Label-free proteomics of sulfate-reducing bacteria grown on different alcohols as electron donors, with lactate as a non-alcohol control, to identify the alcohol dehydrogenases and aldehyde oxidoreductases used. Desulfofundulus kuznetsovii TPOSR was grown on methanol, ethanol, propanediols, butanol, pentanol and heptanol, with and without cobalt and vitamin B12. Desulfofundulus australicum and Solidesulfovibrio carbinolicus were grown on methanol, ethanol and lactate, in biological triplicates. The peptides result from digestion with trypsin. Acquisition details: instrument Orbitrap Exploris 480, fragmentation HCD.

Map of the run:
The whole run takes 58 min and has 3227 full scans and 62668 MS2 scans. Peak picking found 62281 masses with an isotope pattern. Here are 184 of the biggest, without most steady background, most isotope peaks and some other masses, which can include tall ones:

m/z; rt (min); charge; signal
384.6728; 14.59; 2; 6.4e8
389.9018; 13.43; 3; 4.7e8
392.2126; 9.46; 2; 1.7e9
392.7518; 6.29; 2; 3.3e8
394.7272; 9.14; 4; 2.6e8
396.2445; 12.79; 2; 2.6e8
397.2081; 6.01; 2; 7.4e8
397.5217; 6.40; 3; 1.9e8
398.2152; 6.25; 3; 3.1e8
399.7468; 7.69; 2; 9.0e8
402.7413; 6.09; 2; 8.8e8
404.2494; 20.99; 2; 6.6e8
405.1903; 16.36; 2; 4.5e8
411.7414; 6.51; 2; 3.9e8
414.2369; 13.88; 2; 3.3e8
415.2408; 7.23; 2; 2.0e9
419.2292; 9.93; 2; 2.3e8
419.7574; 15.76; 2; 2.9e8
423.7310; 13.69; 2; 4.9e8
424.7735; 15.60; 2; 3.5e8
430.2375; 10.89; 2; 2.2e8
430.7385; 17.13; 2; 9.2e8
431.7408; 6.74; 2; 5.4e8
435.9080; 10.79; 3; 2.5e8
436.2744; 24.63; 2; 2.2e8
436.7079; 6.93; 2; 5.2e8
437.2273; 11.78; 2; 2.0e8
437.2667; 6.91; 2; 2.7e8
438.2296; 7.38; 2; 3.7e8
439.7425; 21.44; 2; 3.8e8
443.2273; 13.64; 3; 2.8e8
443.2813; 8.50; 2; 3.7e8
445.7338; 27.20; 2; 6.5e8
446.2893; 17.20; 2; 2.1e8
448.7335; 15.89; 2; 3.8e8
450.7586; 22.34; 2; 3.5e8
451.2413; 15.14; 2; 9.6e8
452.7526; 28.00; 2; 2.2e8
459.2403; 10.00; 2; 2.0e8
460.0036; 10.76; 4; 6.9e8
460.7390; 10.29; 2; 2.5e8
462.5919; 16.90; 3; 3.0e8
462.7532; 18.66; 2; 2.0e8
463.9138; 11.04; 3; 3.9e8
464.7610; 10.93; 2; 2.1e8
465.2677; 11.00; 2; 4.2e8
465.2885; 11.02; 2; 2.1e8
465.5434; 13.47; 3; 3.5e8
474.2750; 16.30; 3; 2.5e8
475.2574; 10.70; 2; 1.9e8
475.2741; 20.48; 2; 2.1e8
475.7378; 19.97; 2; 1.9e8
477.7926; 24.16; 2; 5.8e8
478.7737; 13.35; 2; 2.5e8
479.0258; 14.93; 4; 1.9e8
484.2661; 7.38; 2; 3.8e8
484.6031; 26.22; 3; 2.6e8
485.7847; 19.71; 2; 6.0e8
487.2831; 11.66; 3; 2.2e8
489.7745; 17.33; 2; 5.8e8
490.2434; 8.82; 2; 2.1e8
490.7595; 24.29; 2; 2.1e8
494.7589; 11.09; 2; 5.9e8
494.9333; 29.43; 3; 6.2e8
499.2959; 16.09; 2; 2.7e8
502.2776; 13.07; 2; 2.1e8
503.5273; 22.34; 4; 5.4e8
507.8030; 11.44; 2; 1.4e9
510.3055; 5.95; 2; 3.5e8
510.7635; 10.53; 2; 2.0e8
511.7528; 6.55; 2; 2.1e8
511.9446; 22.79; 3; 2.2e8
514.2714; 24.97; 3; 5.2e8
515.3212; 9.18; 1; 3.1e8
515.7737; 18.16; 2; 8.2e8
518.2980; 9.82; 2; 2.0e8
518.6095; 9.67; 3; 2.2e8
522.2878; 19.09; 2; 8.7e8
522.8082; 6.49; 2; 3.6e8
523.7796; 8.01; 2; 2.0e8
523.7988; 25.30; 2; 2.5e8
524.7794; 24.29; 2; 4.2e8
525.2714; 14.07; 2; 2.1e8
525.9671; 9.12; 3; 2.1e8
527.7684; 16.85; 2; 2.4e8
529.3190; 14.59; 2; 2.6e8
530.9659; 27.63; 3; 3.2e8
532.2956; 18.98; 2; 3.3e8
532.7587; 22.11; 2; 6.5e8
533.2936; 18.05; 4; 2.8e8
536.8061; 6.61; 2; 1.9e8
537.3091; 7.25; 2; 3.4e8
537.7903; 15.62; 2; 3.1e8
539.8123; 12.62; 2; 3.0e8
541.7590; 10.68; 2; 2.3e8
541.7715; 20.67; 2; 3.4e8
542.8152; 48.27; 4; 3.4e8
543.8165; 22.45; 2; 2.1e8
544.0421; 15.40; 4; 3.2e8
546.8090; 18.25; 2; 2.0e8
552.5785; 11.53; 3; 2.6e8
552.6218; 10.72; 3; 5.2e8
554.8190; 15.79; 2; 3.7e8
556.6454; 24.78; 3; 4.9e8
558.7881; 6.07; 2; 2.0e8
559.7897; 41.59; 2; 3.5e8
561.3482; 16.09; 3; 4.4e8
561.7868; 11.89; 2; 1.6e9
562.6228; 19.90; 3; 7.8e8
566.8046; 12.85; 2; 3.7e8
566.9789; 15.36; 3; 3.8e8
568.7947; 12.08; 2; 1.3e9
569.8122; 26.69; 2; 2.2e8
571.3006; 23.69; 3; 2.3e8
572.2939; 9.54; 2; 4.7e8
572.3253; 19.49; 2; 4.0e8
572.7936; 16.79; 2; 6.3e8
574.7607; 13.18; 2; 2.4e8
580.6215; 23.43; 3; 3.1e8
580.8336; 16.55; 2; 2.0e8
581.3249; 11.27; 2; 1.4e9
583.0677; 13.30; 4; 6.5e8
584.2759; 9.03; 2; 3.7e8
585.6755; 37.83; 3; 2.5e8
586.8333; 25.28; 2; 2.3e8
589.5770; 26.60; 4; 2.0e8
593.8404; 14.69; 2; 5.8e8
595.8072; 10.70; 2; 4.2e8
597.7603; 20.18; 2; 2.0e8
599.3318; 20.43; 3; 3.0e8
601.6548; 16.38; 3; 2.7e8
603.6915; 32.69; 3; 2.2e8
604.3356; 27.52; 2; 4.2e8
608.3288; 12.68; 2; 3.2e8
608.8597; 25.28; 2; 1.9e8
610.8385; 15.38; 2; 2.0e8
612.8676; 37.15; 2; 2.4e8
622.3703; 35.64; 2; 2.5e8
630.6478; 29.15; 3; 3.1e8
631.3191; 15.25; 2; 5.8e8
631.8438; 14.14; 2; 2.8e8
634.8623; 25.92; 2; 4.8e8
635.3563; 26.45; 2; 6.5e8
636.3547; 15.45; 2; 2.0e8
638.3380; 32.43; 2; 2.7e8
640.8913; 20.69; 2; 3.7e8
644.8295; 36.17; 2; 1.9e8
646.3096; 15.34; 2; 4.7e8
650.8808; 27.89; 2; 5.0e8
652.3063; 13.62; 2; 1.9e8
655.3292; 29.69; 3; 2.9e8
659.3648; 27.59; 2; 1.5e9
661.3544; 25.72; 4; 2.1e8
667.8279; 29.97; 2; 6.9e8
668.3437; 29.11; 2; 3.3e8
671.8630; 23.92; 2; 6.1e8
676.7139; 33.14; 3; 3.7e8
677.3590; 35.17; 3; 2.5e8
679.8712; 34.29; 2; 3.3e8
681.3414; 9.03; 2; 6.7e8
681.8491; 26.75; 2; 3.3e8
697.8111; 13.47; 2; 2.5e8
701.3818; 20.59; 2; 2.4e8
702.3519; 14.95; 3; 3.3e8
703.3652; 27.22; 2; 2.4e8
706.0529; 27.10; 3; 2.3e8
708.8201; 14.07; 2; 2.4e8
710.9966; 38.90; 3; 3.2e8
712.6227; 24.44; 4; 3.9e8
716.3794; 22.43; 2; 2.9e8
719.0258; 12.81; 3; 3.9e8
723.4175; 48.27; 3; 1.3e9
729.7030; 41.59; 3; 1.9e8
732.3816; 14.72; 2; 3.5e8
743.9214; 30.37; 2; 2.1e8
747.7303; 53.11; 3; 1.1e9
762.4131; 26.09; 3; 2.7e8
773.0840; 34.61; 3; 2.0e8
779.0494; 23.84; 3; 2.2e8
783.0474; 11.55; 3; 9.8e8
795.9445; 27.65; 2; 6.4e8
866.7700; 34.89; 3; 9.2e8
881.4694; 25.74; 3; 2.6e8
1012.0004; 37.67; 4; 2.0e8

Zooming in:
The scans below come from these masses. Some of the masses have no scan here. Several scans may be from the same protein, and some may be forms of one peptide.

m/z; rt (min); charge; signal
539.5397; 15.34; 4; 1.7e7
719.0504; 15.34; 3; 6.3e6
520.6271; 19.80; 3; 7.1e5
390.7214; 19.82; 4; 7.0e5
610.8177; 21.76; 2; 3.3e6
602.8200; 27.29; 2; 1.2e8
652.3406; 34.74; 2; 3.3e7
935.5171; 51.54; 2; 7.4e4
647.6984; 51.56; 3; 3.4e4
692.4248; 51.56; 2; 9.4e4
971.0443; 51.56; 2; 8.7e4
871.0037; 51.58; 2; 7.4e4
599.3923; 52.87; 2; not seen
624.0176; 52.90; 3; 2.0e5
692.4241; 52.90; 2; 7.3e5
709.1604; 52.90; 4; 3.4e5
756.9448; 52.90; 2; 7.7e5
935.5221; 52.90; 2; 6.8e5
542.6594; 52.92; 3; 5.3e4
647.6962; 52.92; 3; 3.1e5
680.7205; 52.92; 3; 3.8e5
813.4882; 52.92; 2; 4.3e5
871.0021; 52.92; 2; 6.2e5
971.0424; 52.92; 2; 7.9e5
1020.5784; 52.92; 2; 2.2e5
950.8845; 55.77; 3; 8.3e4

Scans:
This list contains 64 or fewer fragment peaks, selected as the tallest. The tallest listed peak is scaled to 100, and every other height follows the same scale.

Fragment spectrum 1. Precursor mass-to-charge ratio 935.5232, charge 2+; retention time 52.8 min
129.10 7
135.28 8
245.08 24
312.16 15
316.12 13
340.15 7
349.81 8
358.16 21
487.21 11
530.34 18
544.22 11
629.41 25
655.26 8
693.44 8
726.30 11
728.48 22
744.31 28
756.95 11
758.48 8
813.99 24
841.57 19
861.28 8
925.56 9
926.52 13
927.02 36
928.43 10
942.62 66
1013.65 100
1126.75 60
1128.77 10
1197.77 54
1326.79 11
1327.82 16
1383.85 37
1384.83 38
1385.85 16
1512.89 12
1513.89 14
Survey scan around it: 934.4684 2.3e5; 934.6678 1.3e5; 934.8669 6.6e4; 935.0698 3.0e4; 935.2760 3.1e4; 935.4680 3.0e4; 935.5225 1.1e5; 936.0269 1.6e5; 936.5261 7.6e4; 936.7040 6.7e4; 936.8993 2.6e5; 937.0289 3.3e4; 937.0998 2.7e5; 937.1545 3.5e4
Peptide candidates:
  EDIEGEALATLVVNKLR (confidence 99%)
Protein: Chaperonin GroEL (groL, A0A4V0YRB5, Solidesulfovibrio carbinolicus)
Ions assigned:
ion	m/z
y9	1013.65
y8	942.62
y10	1126.75
y11	1197.77
y13	1383.85
parent-NH3^2	927.02
b7	744.31
y5	629.41
b2	245.08
y6	728.48
b3	358.16
y7	841.57
y4	530.34
y14 M+1	1513.89
parent-H2O^2	926.52
internal EGE	316.12
y14	1512.89
y14^2	756.95
b4	487.21
b5	544.22
b7-H2O	726.30
b9	928.43
b6-H2O	655.26
b3-H2O	340.15

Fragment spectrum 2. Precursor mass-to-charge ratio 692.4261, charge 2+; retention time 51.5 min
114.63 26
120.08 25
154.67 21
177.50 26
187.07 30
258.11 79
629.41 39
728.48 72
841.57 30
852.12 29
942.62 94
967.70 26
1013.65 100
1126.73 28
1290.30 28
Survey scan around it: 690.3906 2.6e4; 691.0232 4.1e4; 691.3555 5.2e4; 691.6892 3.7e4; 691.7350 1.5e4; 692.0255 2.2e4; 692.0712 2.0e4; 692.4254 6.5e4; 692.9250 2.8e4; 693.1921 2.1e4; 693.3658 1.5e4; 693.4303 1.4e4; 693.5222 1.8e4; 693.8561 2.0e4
Against scan 1, the neutral mass is about 486.19 Da lighter. Recurring here: that scan's y5, y6, y7, y8, y9 and y10. Shifted by that mass: scan 1's b7 to 258.11 (b3 here).
Peptide candidates:
  GEALATLVVNKLR (confidence 99%)
Protein: Chaperonin GroEL (groL, A0A4V0YRB5, Solidesulfovibrio carbinolicus)
Ions assigned:
ion	m/z
y9	1013.65
y8	942.62
b3	258.11
y6	728.48
y5	629.41
b2	187.07
y7	841.57
y10	1126.73

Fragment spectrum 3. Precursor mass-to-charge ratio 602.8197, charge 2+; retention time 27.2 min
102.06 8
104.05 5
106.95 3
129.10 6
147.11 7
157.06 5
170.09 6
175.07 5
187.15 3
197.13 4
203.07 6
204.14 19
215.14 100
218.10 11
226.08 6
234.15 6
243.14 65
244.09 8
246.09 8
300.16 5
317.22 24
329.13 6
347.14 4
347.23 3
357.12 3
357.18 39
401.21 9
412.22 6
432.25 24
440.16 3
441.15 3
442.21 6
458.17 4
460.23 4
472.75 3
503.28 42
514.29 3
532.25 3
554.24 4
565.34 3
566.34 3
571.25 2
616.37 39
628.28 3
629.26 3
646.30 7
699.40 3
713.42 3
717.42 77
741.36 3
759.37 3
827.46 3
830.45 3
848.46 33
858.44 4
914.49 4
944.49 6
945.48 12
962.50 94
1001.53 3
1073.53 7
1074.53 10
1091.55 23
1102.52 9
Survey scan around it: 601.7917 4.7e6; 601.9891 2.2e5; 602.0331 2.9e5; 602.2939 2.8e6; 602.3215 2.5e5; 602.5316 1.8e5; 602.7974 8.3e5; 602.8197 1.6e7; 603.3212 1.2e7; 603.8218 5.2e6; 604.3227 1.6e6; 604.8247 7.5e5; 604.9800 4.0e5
Peptide candidates:
  LENMTLADLGK (confidence 99%)
Protein: Chaperonin GroEL (groL, A0A4V0YRB5, Solidesulfovibrio carbinolicus)
Ions assigned:
ion	m/z
a2	215.14
y9	962.50
y7	717.42
b2	243.14
y5	503.28
y6	616.37
b3	357.18
y8	848.46
y4	432.25
y3	317.22
y10	1091.55
y2	204.14
y9-NH3	945.48
internal NM-CO	218.10
y10-NH3	1074.53
internal TLAD	401.21
internal NM	246.09
E immonium	102.06
internal EN	244.09
y1	147.11
y10-H2O	1073.53
y1-H2O	129.10
internal NMT-H2O	329.13
internal EN-H2O	226.08
y9-H2O	944.49
M immonium	104.05
internal LAD	300.16
internal NMT	347.14
internal NMTL	460.23
y7-H2O	699.40
y9-H2O^2	472.75
y8-H2O	830.45
b5-H2O	571.25

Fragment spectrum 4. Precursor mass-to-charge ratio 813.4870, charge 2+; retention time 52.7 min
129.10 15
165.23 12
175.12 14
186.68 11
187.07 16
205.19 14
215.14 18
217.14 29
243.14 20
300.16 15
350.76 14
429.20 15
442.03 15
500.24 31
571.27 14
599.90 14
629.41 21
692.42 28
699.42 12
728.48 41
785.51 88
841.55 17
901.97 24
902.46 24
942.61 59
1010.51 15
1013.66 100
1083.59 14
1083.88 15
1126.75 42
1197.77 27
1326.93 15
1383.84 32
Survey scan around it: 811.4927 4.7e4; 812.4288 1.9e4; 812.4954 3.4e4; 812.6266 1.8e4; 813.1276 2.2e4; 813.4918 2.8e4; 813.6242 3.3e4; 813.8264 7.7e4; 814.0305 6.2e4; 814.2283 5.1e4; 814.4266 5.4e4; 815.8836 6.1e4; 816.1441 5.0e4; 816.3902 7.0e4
Against scan 2, this peptide measures about 242.12 Da heavier. The peaks in common include scan 2's y5, y6, y7, y8, y9 and y10. Moved by the same mass: scan 2's b2 to 429.20 (b4 here), b3 to 500.24 (b5 here).
Peptide candidates:
  IEGEALATLVVNKLR (confidence 99%)
Protein: Chaperonin GroEL (groL, A0A4V0YRB5, Solidesulfovibrio carbinolicus)
Ions assigned:
ion	m/z
y9	1013.66
y8	942.61
y10	1126.75
y6	728.48
y13	1383.84
b5	500.24
y13^2	692.42
y11	1197.77
y5	629.41
b2	243.14
a2	215.14
y7	841.55
internal EG	187.07
b4	429.20
b3	300.16
y1	175.12

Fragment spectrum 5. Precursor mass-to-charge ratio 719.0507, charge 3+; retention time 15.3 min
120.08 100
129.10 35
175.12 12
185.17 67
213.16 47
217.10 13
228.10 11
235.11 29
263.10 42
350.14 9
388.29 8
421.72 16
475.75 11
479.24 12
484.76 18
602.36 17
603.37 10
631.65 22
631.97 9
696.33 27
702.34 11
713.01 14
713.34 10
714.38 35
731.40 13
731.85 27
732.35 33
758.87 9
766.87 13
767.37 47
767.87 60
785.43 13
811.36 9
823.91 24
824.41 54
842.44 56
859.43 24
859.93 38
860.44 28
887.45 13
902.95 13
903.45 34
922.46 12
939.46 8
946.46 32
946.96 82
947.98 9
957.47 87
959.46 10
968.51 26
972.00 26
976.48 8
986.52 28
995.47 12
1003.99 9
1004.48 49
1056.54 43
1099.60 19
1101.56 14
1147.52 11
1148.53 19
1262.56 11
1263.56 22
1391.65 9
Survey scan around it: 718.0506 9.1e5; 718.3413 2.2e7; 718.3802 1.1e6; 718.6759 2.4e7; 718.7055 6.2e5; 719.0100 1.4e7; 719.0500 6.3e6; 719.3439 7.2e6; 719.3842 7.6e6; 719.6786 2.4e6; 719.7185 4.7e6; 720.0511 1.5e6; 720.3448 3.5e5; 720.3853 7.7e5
Peptide candidates:
  VIVDKENSTIVDGAGD[Dehydrated]GDKIK (confidence 20%)
  VIVDKENSTIVDGAGDGD[Dehydrated]KIK (confidence 20%)
Protein: Chaperonin GroEL (groL, A0A4V0YRB5, Solidesulfovibrio carbinolicus), if the peptide is right
Ions assigned under the best match:
ion	m/z
y10	957.47
a2	185.17
y9	842.44
b2	213.16
y11	1056.54
y1-H2O	129.10
y7	714.38
b9	986.52
b9-H2O	968.51
y19^2	972.00
b10	1099.60
b9-H2O^2	484.76
y9^2	421.72
y8	785.43
y18^2	922.46
y10^2	479.24
y3	388.29
y10-H2O	939.46

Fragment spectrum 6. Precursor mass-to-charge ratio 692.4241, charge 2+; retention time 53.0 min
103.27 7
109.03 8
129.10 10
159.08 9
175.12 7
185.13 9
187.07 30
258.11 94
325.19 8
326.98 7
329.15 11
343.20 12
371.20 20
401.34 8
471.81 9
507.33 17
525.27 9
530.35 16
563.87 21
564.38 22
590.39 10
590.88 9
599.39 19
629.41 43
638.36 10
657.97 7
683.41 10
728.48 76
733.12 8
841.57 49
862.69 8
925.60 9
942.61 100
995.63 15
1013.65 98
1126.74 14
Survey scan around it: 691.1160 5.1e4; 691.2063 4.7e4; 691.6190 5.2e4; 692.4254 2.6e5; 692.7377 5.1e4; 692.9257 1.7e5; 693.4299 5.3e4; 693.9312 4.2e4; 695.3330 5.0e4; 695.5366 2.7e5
Same precursor as scan 2. The peaks in common include that scan's b2, b3, y5, y6, y7, y8, y9 and y10.
Peptide candidates:
  GEALATLVVNKLR (confidence 99%)
Protein: Chaperonin GroEL (groL, A0A4V0YRB5, Solidesulfovibrio carbinolicus)
Ions assigned:
ion	m/z
y8	942.61
y9	1013.65
b3	258.11
y6	728.48
y7	841.57
y5	629.41
b2	187.07
y10^2 M+1	564.38
y10^2	563.87
b4	371.20
y11^2	599.39
y9^2	507.33
y4	530.35
y9-H2O	995.63
y10	1126.74
a4	343.20
parent-H2O^2	683.41
b7-H2O	638.36
y11-H2O^2	590.39
b6-H2O	525.27
y8-NH3	925.60
y11-NH3^2	590.88
internal AL	185.13
y8^2	471.81
a2	159.08
y1	175.12

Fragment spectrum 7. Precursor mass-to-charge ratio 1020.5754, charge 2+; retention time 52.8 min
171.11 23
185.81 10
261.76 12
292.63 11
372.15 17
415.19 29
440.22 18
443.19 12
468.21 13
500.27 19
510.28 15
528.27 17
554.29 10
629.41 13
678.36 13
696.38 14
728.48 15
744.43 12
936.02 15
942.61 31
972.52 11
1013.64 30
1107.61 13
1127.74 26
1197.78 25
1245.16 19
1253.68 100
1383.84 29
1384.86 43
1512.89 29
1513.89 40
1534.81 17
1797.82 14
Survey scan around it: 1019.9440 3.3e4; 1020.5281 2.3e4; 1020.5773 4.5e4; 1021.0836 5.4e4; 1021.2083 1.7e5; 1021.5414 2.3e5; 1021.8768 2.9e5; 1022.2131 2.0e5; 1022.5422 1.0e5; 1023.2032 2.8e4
Compared with scan 1, this peptide measures about 170.10 Da heavier. The two peak together, so the shorter may have broken off the longer in the ion source. Shared peaks include that scan's y5, y6, y8, y9, y11, y13 and y14. Shifted by that mass: scan 1's b2 to 415.19 (b4 here), b3 to 528.27 (b5 here).
Peptide candidates:
  VAEDIEGEALATLVVNKLR (confidence 99%)
Protein: Chaperonin GroEL (groL, A0A4V0YRB5, Solidesulfovibrio carbinolicus)
Ions assigned:
ion	m/z
y14 M+1	1513.89
y8	942.61
y9	1013.64
y13	1383.84
b4	415.19
y14	1512.89
y11	1197.78
b2	171.11
b5	528.27
y6	728.48
y5	629.41

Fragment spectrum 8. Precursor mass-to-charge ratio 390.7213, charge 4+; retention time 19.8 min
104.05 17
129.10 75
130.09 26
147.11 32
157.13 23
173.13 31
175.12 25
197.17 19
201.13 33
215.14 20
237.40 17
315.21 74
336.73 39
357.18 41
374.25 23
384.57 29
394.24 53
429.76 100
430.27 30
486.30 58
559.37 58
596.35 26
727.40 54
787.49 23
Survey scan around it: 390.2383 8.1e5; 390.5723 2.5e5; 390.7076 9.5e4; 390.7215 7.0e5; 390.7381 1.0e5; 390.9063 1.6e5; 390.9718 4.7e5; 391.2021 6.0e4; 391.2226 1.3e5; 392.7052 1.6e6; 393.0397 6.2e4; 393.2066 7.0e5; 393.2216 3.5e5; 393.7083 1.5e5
Compared with scan 3, this peptide measures about 355.23 Da heavier. Recurring here: that scan's b3. Shifted by that mass: scan 3's y2 to 559.37 (y5 here), y4 to 787.49 (y7 here).
Peptide candidates:
  LENMTLADLGKAKR (confidence 99%)
Protein: Chaperonin GroEL (groL, A0A4V0YRB5, Solidesulfovibrio carbinolicus)
Ions assigned:
ion	m/z
y8^2	429.76
y9^2	486.30
y5	559.37
y7^2	394.24
b3	357.18
y6^2	336.73
y1	175.12
y3	374.25
y7	787.49
a2	215.14
M immonium	104.05

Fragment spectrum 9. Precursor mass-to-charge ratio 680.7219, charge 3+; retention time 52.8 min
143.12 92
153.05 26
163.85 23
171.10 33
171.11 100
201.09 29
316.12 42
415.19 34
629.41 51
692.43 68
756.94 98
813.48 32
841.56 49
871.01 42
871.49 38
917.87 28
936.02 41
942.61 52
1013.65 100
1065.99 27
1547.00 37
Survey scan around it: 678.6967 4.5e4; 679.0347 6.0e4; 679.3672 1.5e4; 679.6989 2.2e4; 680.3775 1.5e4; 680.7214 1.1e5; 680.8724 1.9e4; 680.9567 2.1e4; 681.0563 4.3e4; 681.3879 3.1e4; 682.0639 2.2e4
Same neutral mass as scan 7, at another charge and at about the same time. Shared peaks include that scan's b2, b4, y5, y8 and y9.
Peptide candidates:
  VAEDIEGEALATLVVNKLR (confidence 99%)
Protein: Chaperonin GroEL (groL, A0A4V0YRB5, Solidesulfovibrio carbinolicus)
Ions assigned:
ion	m/z
b2	171.11
y9	1013.65
y14^2	756.94
a2	143.12
y13^2	692.43
y8	942.61
y5	629.41
y7	841.56
internal AED	316.12
y16^2	871.01
b4	415.19
y15^2	813.48
internal AE	201.09

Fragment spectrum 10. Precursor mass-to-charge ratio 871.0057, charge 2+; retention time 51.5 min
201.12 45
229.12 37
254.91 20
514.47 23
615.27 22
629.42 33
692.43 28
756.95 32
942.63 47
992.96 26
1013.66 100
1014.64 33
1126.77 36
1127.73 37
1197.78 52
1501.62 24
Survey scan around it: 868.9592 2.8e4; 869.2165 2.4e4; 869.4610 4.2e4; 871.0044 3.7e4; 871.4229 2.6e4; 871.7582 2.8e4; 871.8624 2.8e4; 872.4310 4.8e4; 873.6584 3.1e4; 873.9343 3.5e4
Against scan 4, this peptide measures about 115.04 Da heavier. The peaks in common include that scan's y5, y9, y11 and y13^2. Moved by the same mass: that scan's b5 to 615.27 (b6 here).
Peptide candidates:
  DIEGEALATLVVNKLR (confidence 90%)
Protein: Chaperonin GroEL (groL, A0A4V0YRB5, Solidesulfovibrio carbinolicus)
Ions assigned:
ion	m/z
y9	1013.66
y11	1197.78
a2	201.12
b2	229.12
y5	629.42
y14^2	756.95
y13^2	692.43
b6	615.27

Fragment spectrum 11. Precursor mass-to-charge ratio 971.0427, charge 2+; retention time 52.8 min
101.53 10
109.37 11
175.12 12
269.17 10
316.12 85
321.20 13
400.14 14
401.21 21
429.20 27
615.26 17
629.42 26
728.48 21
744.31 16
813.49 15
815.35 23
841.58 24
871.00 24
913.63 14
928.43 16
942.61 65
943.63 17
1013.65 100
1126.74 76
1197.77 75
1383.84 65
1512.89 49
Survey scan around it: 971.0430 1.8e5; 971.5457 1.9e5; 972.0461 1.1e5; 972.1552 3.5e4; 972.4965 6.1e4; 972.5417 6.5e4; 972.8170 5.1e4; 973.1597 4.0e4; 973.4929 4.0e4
Against scan 1, the neutral mass is about 71.04 Da heavier. The two peak together, so the shorter may have broken off the longer in the ion source. Shared peaks include that scan's y6, y7, y8, y9, y10, y11, y13 and y14. Moved by the same mass: that scan's b2 to 316.12 (b3 here), b3 to 429.20 (b4 here), b5 to 615.26 (b6 here), b7 to 815.35 (b8 here).
Peptide candidates:
  AEDIEGEALATLVVNKLR (confidence 99%)
Protein: Chaperonin GroEL (groL, A0A4V0YRB5, Solidesulfovibrio carbinolicus)
Ions assigned:
ion	m/z
y9	1013.65
b3	316.12
y10	1126.74
y11	1197.77
y8	942.61
y13	1383.84
y14	1512.89
b4	429.20
y5	629.42
y16^2	871.00
y7	841.58
b8	815.35
a4	401.21
y6	728.48
b6	615.26
b9	928.43
b7	744.31
y15^2	813.49
y1	175.12

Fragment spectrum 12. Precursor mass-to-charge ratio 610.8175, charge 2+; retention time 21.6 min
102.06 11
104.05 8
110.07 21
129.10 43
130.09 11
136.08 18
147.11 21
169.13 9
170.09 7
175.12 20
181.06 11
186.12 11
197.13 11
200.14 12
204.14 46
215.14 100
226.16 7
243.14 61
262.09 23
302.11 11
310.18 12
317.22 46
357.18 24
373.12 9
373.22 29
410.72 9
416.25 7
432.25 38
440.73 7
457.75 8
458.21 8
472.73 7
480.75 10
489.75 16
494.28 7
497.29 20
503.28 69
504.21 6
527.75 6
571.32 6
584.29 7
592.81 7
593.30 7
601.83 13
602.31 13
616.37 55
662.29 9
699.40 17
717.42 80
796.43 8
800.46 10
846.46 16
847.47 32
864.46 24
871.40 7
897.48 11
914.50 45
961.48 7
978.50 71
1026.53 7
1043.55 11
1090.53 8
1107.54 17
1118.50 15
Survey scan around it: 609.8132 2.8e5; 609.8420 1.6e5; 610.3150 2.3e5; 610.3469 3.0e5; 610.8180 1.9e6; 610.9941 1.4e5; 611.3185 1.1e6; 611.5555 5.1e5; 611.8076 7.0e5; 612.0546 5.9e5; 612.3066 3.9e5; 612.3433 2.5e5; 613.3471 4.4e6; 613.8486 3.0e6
Compared with scan 3, the neutral mass is about 16.00 Da heavier. The peaks in common include that scan's b3, y1, y2, y3, y4, y5, y6 and y7. Shifted by that mass: scan 3's y8 to 864.46, y9 to 978.50, y10 to 1107.54.
Peptide candidates:
  LENM[Oxidation]TLADLGK (confidence 99%)
Protein: Chaperonin GroEL (groL, A0A4V0YRB5, Solidesulfovibrio carbinolicus)
Ions assigned:
ion	m/z
a2	215.14
y7	717.42
y9	978.50
y5	503.28
b2	243.14
y6	616.37
y3	317.22
y2	204.14
y9-CH4SO	914.50
y1-H2O	129.10
y4	432.25
y8	864.46
b3	357.18
internal NM[Oxidation]	262.09
y1	147.11
y10	1107.54
y7-H2O	699.40
y9^2	489.75
parent-NH3^2	602.31
y2-H2O	186.12
y1-NH3	130.09
E immonium	102.06
y10-CH4SO	1043.55
y9-H2O^2	480.75
y8-CH4SO	800.46
M immonium	104.05
y10-NH3	1090.53
y9-NH3	961.48

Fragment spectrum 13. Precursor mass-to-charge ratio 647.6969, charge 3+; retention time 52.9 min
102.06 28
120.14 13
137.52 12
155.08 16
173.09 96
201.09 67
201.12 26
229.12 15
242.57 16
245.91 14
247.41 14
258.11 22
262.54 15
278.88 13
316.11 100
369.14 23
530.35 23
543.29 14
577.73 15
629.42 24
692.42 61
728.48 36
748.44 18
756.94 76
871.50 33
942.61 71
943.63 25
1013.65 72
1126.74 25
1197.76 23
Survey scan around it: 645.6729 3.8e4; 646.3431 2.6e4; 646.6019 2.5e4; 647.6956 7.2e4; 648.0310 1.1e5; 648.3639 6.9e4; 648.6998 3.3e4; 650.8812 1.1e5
The same neutral mass as scan 11, in a different charge state and at about the same time. Shared peaks include that scan's b3, y5, y6, y8, y9, y10 and y11.
Peptide candidates:
  AEDIEGEALATLVVNKLR (confidence 99%)
Protein: Chaperonin GroEL (groL, A0A4V0YRB5, Solidesulfovibrio carbinolicus)
Ions assigned:
ion	m/z
b3	316.11
a2	173.09
y14^2	756.94
y9	1013.65
y8	942.61
b2	201.09
y13^2	692.42
y6	728.48
E immonium	102.06
internal DI-CO	201.12
y10	1126.74
y5	629.42
y11	1197.76
y4	530.35
internal GEA	258.11
y14-NH3^2	748.44
internal DI	229.12

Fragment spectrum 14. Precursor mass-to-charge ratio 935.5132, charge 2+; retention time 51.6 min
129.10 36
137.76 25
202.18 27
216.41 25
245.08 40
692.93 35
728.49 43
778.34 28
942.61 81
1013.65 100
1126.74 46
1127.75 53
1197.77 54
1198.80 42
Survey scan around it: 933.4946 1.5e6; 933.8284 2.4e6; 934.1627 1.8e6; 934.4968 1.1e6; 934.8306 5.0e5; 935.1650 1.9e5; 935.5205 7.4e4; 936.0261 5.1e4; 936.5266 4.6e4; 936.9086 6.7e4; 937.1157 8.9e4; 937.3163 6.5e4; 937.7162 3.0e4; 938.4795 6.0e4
The same precursor as scan 1. Recurring here: that scan's b2, y6, y8, y9, y10 and y11.
Peptide candidates:
  EDIEGEALATLVVNKLR (confidence 90%)
Protein: Chaperonin GroEL (groL, A0A4V0YRB5, Solidesulfovibrio carbinolicus)
Ions assigned:
ion	m/z
y9	1013.65
y8	942.61
y11	1197.77
y10 M+1	1127.75
y10	1126.74
y6	728.49
b2	245.08

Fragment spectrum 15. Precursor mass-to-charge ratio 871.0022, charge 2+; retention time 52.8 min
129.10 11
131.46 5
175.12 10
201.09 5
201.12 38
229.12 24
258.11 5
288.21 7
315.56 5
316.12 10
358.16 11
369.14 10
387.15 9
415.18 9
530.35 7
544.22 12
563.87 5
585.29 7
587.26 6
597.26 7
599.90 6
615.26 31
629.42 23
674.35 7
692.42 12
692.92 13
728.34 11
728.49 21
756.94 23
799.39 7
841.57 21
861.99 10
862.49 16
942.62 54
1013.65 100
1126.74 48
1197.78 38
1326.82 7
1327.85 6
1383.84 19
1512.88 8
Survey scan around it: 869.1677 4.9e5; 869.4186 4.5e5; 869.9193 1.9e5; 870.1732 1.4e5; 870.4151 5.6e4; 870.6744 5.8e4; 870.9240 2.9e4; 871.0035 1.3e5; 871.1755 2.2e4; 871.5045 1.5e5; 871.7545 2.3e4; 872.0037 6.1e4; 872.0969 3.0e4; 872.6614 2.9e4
Same precursor as scan 10. Recurring here: that scan's b2, b6, y5, y9, y11, y13^2 and y14^2.
Peptide candidates:
  DIEGEALATLVVNKLR (confidence 99%)
Protein: Chaperonin GroEL (groL, A0A4V0YRB5, Solidesulfovibrio carbinolicus)
Ions assigned:
ion	m/z
y9	1013.65
y8	942.62
y10	1126.74
a2	201.12
y11	1197.78
b6	615.26
b2	229.12
y5	629.42
y14^2	756.94
y7	841.57
y6	728.49
y13	1383.84
parent-NH3^2	862.49
y13^2 M+1	692.92
b5	544.22
y13^2	692.42
b7	728.34
b3	358.16
internal EGE	316.12
parent-H2O^2	861.99
y1	175.12
internal EGEA	387.15
b4	415.18
y14	1512.88
y12	1326.82
y4	530.35
y2	288.21
b8	799.39
b6-H2O	597.26
y10^2	563.87
internal GEA	258.11
internal EA	201.09

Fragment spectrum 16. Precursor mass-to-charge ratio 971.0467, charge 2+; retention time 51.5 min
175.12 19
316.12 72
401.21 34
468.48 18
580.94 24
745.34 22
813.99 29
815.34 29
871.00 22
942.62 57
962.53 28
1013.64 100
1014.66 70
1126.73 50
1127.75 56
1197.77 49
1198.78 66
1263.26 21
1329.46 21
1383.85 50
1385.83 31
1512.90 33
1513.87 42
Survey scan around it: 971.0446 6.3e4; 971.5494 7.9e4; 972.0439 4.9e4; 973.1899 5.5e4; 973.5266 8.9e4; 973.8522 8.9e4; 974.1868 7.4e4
Same precursor as scan 11. Shared peaks include scan 11's y1, y8, y9, y10, y11, y13, y14 and y16^2.
Peptide candidates:
  AEDIEGEALATLVVNKLR (confidence 99%)
Protein: Chaperonin GroEL (groL, A0A4V0YRB5, Solidesulfovibrio carbinolicus)
Ions assigned:
ion	m/z
y9	1013.64
b3	316.12
y8	942.62
y13	1383.85
y10	1126.73
y11	1197.77
y14	1512.90
b8	815.34
parent-NH3^2	962.53
y16^2	871.00
y1	175.12

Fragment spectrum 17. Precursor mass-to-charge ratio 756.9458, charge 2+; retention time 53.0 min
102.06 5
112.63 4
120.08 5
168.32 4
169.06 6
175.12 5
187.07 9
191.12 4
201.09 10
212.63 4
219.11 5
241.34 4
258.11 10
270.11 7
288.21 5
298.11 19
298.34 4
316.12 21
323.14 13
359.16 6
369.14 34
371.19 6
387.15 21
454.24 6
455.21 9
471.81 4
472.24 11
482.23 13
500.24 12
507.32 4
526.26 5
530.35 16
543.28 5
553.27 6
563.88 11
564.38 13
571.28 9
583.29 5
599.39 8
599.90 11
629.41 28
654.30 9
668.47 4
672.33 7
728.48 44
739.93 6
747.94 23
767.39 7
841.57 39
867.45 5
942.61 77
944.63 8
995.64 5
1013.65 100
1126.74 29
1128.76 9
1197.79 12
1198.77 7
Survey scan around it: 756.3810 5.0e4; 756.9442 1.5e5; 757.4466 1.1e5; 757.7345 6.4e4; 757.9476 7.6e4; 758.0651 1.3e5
Compared with scan 4, the neutral mass is about 113.08 Da lighter. The two peak together, so the shorter may have broken off the longer in the ion source. Shared peaks include that scan's y1, y5, y6, y7, y8, y9, y10 and y11. Shifted by that mass: scan 4's b3 to 187.07 (b2 here), b4 to 316.12 (b3 here), b5 to 387.15 (b4 here).
Peptide candidates:
  EGEALATLVVNKLR (confidence 99%)
Protein: Chaperonin GroEL (groL, A0A4V0YRB5, Solidesulfovibrio carbinolicus)
Ions assigned:
ion	m/z
y9	1013.65
y8	942.61
y6	728.48
y7	841.57
b4-H2O	369.14
y10	1126.74
y5	629.41
parent-H2O^2	747.94
b3	316.12
b4	387.15
b3-H2O	298.11
y4	530.35
y10^2 M+1	564.38
b5-H2O	482.23
b5	500.24
y11	1197.79
a5	472.24
y10^2	563.88
y11^2 M+1	599.90
internal EA	201.09
internal GEA	258.11
b2	187.07
b6	571.28
y11^2	599.39
b7	672.33
a4	359.16
b6-H2O	553.27
b2-H2O	169.06
internal GEAL	371.19
y1	175.12
y9-H2O	995.64
a6	543.28
y2	288.21
a1	102.06
y9^2	507.32
y8^2	471.81

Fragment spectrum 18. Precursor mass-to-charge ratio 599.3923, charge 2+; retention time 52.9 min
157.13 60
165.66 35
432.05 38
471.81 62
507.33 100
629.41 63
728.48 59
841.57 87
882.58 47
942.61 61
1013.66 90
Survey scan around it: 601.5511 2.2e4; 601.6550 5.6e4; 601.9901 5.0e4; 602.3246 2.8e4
Against scan 6, this peptide measures about 186.06 Da lighter. Shared peaks include that scan's y5, y6, y7, y8, y8^2, y9 and y9^2.
Peptide candidates:
  ALATLVVNKLR (confidence 99%)
Protein: Chaperonin GroEL (groL, A0A4V0YRB5, Solidesulfovibrio carbinolicus)
Ions assigned:
ion	m/z
y9^2	507.33
y9	1013.66
y7	841.57
y5	629.41
y8^2	471.81
y8	942.61
a2	157.13
y6	728.48

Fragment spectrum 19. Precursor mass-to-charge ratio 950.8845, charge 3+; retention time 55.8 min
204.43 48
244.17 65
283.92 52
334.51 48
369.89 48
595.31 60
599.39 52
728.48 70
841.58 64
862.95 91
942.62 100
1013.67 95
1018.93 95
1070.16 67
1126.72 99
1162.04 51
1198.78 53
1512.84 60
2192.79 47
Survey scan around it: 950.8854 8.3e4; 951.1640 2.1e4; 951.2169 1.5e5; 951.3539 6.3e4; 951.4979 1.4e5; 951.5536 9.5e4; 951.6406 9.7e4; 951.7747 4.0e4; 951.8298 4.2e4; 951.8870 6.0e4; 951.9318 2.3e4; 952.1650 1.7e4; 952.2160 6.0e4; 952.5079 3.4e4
Relative to scan 16, the neutral mass is about 909.55 Da heavier. Shared peaks include scan 16's y8, y9 and y10.
Peptide candidates:
  MSRPLLIVAEDIEGEALATLVVNKLR (confidence 90%)
Protein: Chaperonin GroEL (groL, A0A4V0YRB5, Solidesulfovibrio carbinolicus)
Ions assigned:
ion	m/z
y8	942.62
y10	1126.72
y9	1013.67
b16^2	862.95
y6	728.48
y7	841.58
y14	1512.84
y11^2	599.39

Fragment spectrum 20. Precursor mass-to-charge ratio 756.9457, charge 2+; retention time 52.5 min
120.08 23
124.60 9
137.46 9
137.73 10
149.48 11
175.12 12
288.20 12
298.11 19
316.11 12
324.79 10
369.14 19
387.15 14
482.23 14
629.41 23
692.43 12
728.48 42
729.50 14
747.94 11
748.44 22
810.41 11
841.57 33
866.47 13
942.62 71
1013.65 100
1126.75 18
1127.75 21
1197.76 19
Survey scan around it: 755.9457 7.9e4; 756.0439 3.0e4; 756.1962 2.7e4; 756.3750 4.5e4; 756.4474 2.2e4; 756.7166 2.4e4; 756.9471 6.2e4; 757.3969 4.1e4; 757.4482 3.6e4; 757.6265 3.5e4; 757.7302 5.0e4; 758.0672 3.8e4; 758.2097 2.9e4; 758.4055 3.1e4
Same precursor as scan 17. Recurring here: scan 17's y2, y5, y6, y7, y8, y9, y10 and y11.
Peptide candidates:
  EGEALATLVVNKLR (confidence 99%)
Protein: Chaperonin GroEL (groL, A0A4V0YRB5, Solidesulfovibrio carbinolicus)
Ions assigned:
ion	m/z
y9	1013.65
y8	942.62
y6	728.48
y7	841.57
y5	629.41
parent-NH3^2	748.44
y10 M+1	1127.75
b4-H2O	369.14
y11	1197.76
b3-H2O	298.11
y10	1126.75
b4	387.15
b5-H2O	482.23
b9-H2O	866.47
y1	175.12
y13^2	692.43
b3	316.11
y2	288.20
parent-H2O^2	747.94

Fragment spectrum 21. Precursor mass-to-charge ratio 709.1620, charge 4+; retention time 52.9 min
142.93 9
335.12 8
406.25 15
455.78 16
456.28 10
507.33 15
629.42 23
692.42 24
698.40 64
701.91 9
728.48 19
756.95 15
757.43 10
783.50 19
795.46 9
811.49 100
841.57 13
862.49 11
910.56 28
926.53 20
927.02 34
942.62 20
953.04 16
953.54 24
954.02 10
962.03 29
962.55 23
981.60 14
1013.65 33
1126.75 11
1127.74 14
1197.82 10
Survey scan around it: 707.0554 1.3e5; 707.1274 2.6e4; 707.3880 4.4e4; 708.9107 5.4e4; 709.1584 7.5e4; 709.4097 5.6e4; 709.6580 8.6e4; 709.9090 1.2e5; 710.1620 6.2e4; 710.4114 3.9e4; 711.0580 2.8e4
Peptide candidates: unassigned

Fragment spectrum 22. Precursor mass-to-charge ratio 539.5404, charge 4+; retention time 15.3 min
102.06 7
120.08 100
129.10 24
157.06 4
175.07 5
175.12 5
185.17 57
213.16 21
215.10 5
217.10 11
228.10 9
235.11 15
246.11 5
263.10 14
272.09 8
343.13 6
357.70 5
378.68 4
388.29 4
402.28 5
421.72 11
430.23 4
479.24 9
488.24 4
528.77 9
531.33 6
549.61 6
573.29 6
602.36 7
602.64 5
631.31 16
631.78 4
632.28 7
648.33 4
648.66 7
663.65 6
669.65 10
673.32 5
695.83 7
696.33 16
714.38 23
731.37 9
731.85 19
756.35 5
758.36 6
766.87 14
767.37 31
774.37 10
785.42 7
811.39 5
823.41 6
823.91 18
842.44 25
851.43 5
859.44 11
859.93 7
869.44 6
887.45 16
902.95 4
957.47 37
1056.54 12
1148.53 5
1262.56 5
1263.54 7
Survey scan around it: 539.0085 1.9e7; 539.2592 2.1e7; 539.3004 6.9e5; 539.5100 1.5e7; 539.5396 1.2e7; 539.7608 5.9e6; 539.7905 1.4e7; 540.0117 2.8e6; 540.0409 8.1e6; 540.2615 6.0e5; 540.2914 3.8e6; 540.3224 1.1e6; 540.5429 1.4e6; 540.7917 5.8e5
Peptide candidates: no reliable match

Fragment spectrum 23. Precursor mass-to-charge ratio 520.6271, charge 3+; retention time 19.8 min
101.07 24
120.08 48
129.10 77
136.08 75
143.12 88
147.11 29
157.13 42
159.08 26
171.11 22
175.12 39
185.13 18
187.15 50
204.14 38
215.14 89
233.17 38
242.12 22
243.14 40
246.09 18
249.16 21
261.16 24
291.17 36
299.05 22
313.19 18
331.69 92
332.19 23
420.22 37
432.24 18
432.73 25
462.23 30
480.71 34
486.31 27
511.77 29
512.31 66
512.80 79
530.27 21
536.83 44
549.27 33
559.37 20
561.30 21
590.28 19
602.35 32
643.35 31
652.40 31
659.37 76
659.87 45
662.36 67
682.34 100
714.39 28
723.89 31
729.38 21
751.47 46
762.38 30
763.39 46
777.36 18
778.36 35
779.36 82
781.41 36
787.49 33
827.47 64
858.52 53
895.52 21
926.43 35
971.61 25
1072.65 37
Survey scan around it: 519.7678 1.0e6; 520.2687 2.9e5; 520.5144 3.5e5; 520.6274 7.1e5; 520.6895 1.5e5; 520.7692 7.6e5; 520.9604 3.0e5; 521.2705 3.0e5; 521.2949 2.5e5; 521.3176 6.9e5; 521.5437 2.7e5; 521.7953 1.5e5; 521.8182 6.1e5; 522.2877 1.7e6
Same neutral mass as scan 8, in a different charge state and at about the same time. Shared peaks include scan 8's y1, y5, y7 and y9^2.
Peptide candidates:
  LENMTLADLGKAKR (confidence 99%)
Protein: Chaperonin GroEL (groL, A0A4V0YRB5, Solidesulfovibrio carbinolicus)
Ions assigned:
ion	m/z
a2	215.14
y12^2	659.37
y8	858.52
y10^2	536.83
b2	243.14
y1	175.12
y10	1072.65
y7	787.49
y11^2	602.35
y13^2	723.89
y9^2	486.31
y9	971.61
y5	559.37
Another precursor seems to contribute: RLWPVVSGK/2 at m/z 521.32, with y1 147.11, y2 204.14, y3 291.17, b5 652.40, b6 751.47, b8 895.52

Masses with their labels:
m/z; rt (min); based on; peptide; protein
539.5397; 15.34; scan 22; not assigned; -
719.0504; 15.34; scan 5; VIVDKENSTIVDGAGD[Dehydrated]GDKIK (only a guess); groL, if the peptide is right
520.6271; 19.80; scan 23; LENMTLADLGKAKR; groL
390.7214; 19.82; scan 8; LENMTLADLGKAKR; groL
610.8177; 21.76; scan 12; LENM[Oxidation]TLADLGK; groL
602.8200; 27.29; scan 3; LENMTLADLGK; groL
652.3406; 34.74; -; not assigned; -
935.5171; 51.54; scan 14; EDIEGEALATLVVNKLR; groL
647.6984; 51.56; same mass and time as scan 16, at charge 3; AEDIEGEALATLVVNKLR; groL
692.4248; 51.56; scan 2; GEALATLVVNKLR; groL
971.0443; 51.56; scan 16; AEDIEGEALATLVVNKLR; groL
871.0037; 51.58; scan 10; DIEGEALATLVVNKLR; groL
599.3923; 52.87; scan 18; ALATLVVNKLR; groL
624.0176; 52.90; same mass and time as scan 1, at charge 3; EDIEGEALATLVVNKLR; groL
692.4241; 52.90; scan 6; GEALATLVVNKLR; groL
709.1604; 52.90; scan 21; not assigned; -
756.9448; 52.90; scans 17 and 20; EGEALATLVVNKLR; groL
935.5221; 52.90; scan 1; EDIEGEALATLVVNKLR; groL
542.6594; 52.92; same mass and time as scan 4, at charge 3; IEGEALATLVVNKLR; groL
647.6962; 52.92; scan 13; AEDIEGEALATLVVNKLR; groL
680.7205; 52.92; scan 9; VAEDIEGEALATLVVNKLR; groL
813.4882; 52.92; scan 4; IEGEALATLVVNKLR; groL
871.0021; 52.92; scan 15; DIEGEALATLVVNKLR; groL
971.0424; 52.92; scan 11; AEDIEGEALATLVVNKLR; groL
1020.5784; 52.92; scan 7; VAEDIEGEALATLVVNKLR; groL
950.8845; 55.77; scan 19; MSRPLLIVAEDIEGEALATLVVNKLR; groL

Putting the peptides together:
- Scans 1, 2, 3, 4, 6, 7, 8, 9, 10, 11, 12, 13, 14, 15, 16, 17, 18, 19, 20 and 23: 11 peptides of Chaperonin GroEL (groL, A0A4V0YRB5, Solidesulfovibrio carbinolicus). These scans cover residues 243-268 and 309-322 of its 546 residues. Scan 5 may belong here too.